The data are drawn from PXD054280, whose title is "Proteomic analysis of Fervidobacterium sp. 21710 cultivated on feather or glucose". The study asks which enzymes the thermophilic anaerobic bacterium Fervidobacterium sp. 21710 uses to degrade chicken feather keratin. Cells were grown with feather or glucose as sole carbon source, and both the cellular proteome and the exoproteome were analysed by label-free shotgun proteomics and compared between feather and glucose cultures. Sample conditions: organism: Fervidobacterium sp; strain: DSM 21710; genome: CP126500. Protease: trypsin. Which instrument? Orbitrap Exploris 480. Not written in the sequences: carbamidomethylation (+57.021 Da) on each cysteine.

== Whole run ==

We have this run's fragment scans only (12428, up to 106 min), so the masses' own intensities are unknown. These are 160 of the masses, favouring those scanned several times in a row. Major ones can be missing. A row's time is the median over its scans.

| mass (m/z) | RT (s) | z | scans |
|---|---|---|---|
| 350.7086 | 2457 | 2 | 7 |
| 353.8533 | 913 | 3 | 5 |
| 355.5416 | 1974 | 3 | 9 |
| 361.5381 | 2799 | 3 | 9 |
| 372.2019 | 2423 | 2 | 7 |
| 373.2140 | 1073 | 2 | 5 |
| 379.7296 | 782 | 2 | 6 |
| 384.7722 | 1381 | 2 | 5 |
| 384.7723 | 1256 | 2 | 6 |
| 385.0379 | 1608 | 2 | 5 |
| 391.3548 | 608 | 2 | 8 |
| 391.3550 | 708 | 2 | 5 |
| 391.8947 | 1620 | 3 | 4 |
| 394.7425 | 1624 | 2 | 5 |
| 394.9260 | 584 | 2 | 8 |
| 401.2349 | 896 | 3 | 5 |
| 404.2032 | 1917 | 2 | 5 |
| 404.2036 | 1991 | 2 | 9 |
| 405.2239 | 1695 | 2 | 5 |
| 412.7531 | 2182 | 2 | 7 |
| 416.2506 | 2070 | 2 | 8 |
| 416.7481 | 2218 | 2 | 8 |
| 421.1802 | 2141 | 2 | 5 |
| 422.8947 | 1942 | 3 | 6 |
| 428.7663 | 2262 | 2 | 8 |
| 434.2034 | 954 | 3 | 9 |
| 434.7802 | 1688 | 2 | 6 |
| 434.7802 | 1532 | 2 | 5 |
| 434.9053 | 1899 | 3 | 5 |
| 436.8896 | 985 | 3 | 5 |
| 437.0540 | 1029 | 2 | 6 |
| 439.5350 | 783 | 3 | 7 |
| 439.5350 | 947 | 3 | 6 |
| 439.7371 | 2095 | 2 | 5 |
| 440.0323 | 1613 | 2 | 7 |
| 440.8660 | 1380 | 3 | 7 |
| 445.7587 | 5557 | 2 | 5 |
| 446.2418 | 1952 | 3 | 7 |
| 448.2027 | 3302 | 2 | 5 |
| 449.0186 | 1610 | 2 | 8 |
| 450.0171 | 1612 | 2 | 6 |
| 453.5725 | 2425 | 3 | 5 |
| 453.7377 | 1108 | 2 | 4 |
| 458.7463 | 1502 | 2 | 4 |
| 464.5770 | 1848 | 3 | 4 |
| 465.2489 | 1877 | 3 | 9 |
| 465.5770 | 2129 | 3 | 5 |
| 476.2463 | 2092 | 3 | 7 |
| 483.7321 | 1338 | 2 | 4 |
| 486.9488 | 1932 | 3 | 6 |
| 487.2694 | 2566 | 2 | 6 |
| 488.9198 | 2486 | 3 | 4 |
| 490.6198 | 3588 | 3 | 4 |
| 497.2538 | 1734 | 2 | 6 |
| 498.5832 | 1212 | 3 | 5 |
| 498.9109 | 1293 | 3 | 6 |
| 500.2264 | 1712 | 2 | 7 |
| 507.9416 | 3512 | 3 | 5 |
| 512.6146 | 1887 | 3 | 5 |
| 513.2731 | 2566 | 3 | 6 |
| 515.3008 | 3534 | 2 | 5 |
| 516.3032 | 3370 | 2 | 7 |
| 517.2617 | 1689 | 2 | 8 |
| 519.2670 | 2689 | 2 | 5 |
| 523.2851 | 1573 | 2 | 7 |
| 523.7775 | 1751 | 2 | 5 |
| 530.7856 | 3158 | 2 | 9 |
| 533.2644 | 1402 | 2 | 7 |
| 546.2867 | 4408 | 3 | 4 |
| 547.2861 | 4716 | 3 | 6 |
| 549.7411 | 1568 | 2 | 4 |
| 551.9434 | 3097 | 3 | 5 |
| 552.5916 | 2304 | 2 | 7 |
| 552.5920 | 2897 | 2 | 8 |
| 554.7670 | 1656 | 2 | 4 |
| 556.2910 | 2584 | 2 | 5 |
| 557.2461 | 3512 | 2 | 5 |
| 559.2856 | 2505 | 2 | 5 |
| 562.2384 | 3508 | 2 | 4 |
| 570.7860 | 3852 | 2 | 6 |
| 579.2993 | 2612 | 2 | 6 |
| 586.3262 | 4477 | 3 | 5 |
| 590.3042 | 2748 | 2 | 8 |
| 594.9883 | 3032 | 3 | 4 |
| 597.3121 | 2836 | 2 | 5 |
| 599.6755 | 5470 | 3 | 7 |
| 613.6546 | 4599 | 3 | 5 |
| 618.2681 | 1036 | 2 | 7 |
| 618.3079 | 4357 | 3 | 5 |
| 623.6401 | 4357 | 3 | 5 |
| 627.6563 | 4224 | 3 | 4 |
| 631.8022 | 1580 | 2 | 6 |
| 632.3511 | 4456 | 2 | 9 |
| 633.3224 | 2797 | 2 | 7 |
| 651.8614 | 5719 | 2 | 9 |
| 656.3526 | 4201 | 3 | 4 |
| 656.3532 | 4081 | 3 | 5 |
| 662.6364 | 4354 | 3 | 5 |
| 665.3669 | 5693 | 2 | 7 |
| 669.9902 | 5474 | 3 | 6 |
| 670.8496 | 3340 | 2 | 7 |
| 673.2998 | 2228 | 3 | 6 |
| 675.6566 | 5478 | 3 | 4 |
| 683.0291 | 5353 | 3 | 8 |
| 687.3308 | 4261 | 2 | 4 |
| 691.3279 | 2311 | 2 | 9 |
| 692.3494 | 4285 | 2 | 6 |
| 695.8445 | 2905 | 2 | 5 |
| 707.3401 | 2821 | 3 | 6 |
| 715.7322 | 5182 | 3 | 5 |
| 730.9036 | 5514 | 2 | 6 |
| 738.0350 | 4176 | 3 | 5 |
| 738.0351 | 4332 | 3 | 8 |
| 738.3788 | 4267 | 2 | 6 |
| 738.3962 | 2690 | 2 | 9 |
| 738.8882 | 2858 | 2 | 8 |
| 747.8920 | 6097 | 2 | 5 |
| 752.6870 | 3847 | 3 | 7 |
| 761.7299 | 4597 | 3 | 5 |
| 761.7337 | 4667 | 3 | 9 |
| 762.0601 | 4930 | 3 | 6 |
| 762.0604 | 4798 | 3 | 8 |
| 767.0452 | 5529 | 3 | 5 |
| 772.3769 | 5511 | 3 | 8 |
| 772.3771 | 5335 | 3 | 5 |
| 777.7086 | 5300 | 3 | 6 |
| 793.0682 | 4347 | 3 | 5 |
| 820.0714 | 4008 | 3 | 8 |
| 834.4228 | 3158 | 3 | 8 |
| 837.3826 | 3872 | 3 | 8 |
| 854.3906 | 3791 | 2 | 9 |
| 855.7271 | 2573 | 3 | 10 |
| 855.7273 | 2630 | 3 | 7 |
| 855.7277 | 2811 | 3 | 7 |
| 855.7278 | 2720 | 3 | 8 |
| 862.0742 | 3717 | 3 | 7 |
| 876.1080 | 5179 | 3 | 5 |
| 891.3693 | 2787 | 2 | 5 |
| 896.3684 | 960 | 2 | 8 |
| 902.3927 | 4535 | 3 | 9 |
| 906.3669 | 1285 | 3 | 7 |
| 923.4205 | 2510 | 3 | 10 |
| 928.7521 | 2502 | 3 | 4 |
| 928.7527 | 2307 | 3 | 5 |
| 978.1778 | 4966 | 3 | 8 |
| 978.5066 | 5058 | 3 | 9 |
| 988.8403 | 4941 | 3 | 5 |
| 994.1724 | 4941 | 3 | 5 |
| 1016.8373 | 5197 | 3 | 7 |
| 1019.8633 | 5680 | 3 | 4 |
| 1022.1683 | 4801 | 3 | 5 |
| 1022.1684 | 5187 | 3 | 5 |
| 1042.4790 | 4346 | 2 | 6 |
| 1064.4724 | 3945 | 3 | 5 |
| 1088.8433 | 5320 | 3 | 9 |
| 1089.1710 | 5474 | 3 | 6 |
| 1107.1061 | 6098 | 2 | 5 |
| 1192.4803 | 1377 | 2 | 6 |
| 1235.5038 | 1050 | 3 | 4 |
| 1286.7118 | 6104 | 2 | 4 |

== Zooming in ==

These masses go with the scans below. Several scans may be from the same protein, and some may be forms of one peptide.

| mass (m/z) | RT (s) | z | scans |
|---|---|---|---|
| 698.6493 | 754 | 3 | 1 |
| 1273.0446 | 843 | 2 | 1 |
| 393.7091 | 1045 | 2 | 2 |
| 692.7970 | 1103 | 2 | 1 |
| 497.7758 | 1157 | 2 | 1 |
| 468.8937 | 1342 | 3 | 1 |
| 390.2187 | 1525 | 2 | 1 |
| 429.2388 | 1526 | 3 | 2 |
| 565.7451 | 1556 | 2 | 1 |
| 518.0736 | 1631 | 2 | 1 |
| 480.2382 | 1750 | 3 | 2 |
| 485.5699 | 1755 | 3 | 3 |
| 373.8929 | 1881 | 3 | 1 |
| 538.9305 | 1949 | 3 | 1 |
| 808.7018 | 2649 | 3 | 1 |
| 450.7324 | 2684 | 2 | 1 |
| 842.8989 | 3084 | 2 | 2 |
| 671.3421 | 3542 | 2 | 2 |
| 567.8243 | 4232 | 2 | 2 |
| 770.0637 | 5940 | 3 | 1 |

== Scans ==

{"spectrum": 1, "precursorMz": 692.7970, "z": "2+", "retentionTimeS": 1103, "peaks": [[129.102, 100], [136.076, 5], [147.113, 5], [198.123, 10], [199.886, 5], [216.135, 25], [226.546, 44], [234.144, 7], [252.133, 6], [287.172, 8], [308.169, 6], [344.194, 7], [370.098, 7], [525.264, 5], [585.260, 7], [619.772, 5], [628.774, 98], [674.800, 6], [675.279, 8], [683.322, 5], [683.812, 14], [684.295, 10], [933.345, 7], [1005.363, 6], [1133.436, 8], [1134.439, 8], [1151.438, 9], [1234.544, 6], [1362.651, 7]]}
Proposed sequence: none found

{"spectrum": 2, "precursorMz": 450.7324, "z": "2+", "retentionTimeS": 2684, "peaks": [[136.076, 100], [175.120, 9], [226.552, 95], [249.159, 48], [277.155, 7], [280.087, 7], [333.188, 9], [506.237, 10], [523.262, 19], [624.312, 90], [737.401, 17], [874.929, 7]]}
Proposed sequence: IYTYQGR 0.95
Protein: DNA-directed RNA polymerase (A4H02_09430, A0A1E3G088, Fervidobacterium thailandense)
Assigned peaks:
ion	m/z
Imm-Y	136.076
y1	175.120
a2	249.159
b2	277.155
y4-17	506.237
y4	523.262
y5	624.312

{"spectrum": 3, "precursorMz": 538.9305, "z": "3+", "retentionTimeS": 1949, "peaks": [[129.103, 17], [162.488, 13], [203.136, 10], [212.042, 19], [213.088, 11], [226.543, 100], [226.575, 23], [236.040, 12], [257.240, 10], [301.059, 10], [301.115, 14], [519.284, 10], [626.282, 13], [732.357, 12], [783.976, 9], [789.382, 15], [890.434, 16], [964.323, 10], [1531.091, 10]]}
Proposed sequence: PDQGVEVTGHFETAK 0.90
Protein: Inter-alpha-trypsin inhibitor heavy chain H4 (ITIH4, Q3T052, Bos taurus), a common contaminant
Assigned peaks:
ion	m/z
y1-18	129.103
b2	213.088
b6	626.282
y6	732.357
y7	789.382
y8	890.434

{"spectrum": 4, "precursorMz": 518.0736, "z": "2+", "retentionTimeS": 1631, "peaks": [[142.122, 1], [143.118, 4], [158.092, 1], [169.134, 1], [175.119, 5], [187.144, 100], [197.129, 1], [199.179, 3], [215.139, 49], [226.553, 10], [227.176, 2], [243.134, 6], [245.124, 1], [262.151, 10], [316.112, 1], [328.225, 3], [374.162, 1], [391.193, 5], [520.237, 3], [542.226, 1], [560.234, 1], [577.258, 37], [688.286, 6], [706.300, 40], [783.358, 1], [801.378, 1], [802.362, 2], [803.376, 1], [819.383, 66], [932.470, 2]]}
Proposed sequence: not identified
A peptide near this m/z would explain some peaks: TLLEGEESR (2+), giving y1 175.119, b2 215.139, y2 262.151, b3 328.225, y3 391.193, y4 520.237, y5 577.258, y6 706.300, y7 819.383, y8 932.470

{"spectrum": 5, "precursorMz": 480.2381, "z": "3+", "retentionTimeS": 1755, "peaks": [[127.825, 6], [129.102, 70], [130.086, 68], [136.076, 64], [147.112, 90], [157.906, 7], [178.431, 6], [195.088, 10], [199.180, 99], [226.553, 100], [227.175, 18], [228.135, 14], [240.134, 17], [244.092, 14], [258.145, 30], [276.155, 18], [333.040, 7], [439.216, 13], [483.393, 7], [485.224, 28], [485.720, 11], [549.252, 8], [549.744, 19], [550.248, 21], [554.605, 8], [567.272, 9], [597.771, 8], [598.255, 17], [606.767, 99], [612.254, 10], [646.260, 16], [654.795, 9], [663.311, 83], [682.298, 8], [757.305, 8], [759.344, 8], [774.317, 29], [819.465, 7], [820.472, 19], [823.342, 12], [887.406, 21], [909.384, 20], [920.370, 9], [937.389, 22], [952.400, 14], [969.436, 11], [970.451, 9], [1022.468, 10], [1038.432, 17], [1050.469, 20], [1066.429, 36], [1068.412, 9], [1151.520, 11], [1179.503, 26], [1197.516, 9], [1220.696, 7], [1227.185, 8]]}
Proposed sequence: ILNEMRDQYEK 0.99
Assigned peaks:
ion	m/z
y1-18	129.102
y1-17	130.086
Imm-Y	136.076
y1	147.112
a2	199.180
b2	227.175
int LN	228.135
int NE	244.092
y2-18	258.145
y2	276.155
y3	439.216
y7^2	485.224
y8^2	549.744
y4-17	550.248
y4	567.272
y9-18^2	597.771
y9-17^2	598.255
y9^2	606.767
y10-17^2	654.795
y10^2	663.311
y5	682.298
y7	969.436

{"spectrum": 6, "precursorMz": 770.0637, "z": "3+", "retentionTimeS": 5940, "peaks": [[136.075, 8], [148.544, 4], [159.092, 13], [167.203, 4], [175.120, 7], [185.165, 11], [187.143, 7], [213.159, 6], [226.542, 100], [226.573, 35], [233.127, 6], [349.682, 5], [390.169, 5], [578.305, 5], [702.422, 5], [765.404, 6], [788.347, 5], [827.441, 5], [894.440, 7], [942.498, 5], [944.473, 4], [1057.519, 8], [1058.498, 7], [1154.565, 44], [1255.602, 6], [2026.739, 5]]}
Proposed sequence: LVWADQLNITPYEYWLQR 0.90
Protein: EF-hand domain-containing protein (ENT78_06540, A0A7V4NFN0, Fervidobacterium pennivorans)
Assigned peaks:
ion	m/z
Imm-Y	136.075
Imm-W	159.092
y1	175.120
a2	185.165
b2	213.159
int PYE	390.169
y5	765.404
y6	894.440
y7	1057.519
y8	1154.565
y9	1255.602

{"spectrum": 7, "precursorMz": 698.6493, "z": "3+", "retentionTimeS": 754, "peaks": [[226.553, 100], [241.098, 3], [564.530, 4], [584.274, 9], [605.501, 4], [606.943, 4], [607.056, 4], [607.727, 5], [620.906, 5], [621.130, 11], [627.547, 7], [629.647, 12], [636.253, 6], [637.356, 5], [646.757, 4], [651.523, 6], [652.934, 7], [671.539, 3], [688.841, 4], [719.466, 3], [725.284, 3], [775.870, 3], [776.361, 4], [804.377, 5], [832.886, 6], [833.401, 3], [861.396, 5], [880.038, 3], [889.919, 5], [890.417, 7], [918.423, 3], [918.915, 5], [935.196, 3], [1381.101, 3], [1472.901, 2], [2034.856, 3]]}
Proposed sequence: unassigned

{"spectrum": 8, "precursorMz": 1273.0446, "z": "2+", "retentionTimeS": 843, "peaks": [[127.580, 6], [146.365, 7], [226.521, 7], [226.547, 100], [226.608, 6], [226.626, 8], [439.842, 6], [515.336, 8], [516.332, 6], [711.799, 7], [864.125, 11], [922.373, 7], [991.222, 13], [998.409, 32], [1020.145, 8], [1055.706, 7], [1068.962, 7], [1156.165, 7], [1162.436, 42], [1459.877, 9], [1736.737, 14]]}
Proposed sequence: none found

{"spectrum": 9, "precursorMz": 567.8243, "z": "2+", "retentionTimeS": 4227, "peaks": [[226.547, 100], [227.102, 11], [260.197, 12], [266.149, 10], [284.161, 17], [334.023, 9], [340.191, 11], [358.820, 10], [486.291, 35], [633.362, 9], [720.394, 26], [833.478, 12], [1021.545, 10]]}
Proposed sequence: LSTISFPEIK 0.99
Protein: Alkaline phosphatase (JM64_07260, A0A172T420, Fervidobacterium pennivorans)
Assigned peaks:
ion	m/z
int PE	227.102
y2	260.197
b3-18	284.161
y4	486.291
y5	633.362
y6	720.394
y7	833.478

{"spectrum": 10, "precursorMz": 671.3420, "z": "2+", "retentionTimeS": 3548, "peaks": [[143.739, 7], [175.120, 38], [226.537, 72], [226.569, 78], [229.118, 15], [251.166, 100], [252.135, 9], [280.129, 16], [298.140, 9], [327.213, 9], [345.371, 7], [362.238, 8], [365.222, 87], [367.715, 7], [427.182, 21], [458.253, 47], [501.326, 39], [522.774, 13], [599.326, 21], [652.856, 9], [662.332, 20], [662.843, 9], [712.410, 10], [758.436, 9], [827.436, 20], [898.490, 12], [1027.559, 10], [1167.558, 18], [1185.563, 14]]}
Proposed sequence: not identified

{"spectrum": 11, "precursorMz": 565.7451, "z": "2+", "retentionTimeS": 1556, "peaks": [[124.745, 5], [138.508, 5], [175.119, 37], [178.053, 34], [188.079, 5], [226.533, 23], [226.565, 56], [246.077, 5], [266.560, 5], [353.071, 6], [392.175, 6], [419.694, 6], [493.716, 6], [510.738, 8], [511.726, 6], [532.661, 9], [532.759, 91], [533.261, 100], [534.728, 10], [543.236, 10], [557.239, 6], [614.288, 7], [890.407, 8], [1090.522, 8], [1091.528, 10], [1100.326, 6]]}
Proposed sequence: unknown

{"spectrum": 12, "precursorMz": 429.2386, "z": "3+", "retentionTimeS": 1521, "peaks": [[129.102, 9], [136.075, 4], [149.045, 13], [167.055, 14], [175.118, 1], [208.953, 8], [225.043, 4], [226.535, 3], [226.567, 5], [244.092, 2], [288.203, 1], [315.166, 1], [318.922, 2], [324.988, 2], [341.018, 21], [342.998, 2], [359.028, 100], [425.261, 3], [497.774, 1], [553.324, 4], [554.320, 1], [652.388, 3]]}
Proposed sequence: YKAGDVVQHLR 0.90
Protein: EF-hand domain-containing protein (ENT78_06540, A0A7V4NFN0, Fervidobacterium pennivorans)
Assigned peaks:
ion	m/z
Imm-Y	136.075
y1	175.118
y2	288.203
y3	425.261
y9^2	497.774
y4	553.324
y5	652.388

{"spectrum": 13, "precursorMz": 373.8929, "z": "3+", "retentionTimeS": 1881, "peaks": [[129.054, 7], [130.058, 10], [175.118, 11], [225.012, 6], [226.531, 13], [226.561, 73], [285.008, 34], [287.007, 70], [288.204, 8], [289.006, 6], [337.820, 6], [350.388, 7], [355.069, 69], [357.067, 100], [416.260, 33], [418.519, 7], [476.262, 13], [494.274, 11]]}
Proposed sequence: unidentified

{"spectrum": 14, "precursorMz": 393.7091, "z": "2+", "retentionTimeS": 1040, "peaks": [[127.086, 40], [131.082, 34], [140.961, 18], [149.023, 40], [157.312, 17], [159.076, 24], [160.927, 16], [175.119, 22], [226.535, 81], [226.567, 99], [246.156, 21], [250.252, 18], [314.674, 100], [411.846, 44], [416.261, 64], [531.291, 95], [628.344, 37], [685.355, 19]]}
Proposed sequence: TGPDGIAR 0.99
Protein: Peptidase S8 (ENT72_05035, A0A7C4VVZ5, Fervidobacterium pennivorans)
Assigned peaks:
ion	m/z
a2	131.082
b2	159.076
y1	175.119
y2	246.156
y6^2	314.674
y4	416.261
y5	531.291
y6	628.344
y7	685.355

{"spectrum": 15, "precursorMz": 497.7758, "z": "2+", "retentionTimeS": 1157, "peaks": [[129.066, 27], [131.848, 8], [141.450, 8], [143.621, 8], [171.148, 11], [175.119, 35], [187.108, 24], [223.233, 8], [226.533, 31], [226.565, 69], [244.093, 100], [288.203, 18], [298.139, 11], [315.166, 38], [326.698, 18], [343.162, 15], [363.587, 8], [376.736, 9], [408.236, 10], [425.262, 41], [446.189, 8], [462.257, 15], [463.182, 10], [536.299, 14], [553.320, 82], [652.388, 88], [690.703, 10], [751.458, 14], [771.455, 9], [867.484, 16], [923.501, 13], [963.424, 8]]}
Relative to scan 12, the neutral mass is about 291.16 Da lighter. The peaks in common include that scan's y1, y2, y3, y4 and y5.
Proposed sequence: AGDVVQHLR 0.99
Protein: EF-hand domain-containing protein (ENT78_06540, A0A7V4NFN0, Fervidobacterium pennivorans)
Assigned peaks:
ion	m/z
b2	129.066
y1	175.119
b3	244.093
y2	288.203
a4	315.166
y5^2	326.698
b4	343.162
y3-17	408.236
y3	425.262
y8^2	462.257
y4-17	536.299
y4	553.320
y5	652.388
y6	751.458
y8	923.501

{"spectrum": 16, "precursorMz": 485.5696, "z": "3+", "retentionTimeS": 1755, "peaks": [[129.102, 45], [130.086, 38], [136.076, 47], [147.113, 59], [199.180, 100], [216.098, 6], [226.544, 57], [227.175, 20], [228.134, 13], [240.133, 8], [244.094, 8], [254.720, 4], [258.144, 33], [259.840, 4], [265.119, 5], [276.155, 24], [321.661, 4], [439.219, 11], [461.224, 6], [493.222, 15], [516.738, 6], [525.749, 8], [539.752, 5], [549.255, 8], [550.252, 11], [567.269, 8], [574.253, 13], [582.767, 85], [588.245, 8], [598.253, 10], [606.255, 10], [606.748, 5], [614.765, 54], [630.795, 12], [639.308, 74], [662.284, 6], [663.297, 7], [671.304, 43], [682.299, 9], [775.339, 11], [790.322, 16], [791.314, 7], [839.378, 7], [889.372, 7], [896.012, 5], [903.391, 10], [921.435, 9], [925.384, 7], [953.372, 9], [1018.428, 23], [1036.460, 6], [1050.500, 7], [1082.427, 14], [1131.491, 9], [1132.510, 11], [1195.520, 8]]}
Relative to scan 5, the neutral mass is about 15.99 Da heavier. Shared peaks include scan 5's b2, y1, y2, y3, y4 and y5. Moved by the same mass, divided by the ion's charge: scan 5's y7^2 to 493.222, y9^2 to 614.765, y10^2 to 671.304.
Proposed sequence: ILNEM[Oxidation]RDQYEK 0.99
Assigned peaks:
ion	m/z
y1-18	129.102
y1-17	130.086
Imm-Y	136.076
y1	147.113
a2	199.180
int NE-28	216.098
b2	227.175
int LN	228.134
int NE	244.094
y2-18	258.144
y2	276.155
y3	439.219
y7-64^2	461.224
y7^2	493.222
y4-17	550.252
y4	567.269
y9-64^2	582.767
y9-17^2	606.255
y9^2	614.765
y10-64^2	639.308
y10^2	671.304
y5	682.299
y7-64	921.435

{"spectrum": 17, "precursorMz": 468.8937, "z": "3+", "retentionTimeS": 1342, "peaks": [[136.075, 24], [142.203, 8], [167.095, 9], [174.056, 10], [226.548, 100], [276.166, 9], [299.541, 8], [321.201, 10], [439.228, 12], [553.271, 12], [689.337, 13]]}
Proposed sequence: RAPYSNYNYTR 0.90
Protein: Peptidase S8 (JM64_08650, A0A172T4U2, Fervidobacterium pennivorans)
Assigned peaks:
ion	m/z
Imm-Y	136.075
y2	276.166
y3	439.228
y4	553.271
b6	689.337

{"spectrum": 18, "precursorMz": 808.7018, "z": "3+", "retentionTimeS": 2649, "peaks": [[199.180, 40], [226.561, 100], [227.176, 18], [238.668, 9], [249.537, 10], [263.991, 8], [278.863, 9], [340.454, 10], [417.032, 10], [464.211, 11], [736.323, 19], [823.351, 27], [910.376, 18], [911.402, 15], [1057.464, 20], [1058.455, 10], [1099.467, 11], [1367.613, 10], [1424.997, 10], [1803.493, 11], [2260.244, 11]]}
Proposed sequence: LLEGEDAHLSSSQFSSGSQSSRD 0.90
Assigned peaks:
ion	m/z
a2	199.180
b2	227.176
y4	464.211
y7	736.323
y8	823.351
y9	910.376
y10	1057.464
y21^2	1099.467

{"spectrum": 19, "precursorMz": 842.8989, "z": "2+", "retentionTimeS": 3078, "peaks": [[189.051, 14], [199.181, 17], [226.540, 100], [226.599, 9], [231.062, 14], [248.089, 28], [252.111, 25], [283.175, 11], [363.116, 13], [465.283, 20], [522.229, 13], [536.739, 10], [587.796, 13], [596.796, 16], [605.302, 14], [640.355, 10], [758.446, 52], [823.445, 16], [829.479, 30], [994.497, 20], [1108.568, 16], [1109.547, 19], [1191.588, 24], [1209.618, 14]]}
Proposed sequence: no reliable match

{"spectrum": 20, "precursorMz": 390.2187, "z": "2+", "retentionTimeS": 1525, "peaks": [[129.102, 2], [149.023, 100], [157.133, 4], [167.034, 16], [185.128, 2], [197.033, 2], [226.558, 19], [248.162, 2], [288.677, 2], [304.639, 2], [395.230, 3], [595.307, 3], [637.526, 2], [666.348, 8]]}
Proposed sequence: IAAEFTK 0.90
Protein: ABC transporter substrate-binding protein (JM64_04320, A0A172T2Q7, Fervidobacterium pennivorans)
Assigned peaks:
ion	m/z
y1-18	129.102
a2	157.133
b2	185.128
y2	248.162
y3	395.230
y5	595.307
y6	666.348

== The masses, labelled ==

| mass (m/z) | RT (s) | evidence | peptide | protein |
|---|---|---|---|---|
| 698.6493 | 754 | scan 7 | unknown | - |
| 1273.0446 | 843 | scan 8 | unknown | - |
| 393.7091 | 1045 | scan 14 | TGPDGIAR | Peptidase S8 (A0A7C4VVZ5) |
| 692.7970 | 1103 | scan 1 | unknown | - |
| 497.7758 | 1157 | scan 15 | AGDVVQHLR | EF-hand domain-containing protein (A0A7V4NFN0) |
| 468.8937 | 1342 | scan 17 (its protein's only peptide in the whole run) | RAPYSNYNYTR | Peptidase S8 (A0A172T4U2) (rests on one peptide) |
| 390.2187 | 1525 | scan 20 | IAAEFTK | ABC transporter substrate-binding protein (A0A172T2Q7) |
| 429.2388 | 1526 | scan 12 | YKAGDVVQHLR | EF-hand domain-containing protein (A0A7V4NFN0) |
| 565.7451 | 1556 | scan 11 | unknown | - |
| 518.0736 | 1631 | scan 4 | unknown | - |
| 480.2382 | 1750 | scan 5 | ILNEMRDQYEK | - |
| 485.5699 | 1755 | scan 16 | ILNEM[Oxidation]RDQYEK | - |
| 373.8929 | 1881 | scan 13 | unknown | - |
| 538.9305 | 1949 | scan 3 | PDQGVEVTGHFETAK | ITIH4 of Bos taurus, a contaminant |
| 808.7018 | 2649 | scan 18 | LLEGEDAHLSSSQFSSGSQSSRD | - |
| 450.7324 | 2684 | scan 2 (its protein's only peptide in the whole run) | IYTYQGR | DNA-directed RNA polymerase (A0A1E3G088) (rests on one peptide) |
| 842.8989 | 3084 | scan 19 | unknown | - |
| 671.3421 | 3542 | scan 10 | unknown | - |
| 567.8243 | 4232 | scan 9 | LSTISFPEIK | Alkaline phosphatase (A0A172T420) |
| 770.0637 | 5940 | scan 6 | LVWADQLNITPYEYWLQR | EF-hand domain-containing protein (A0A7V4NFN0) |

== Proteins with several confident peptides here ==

- Scans 6, 12 and 15: 3 peptides of EF-hand domain-containing protein (ENT78_06540, A0A7V4NFN0, Fervidobacterium pennivorans). These scans cover residues 269-286 and 398-408 of its 439 residues.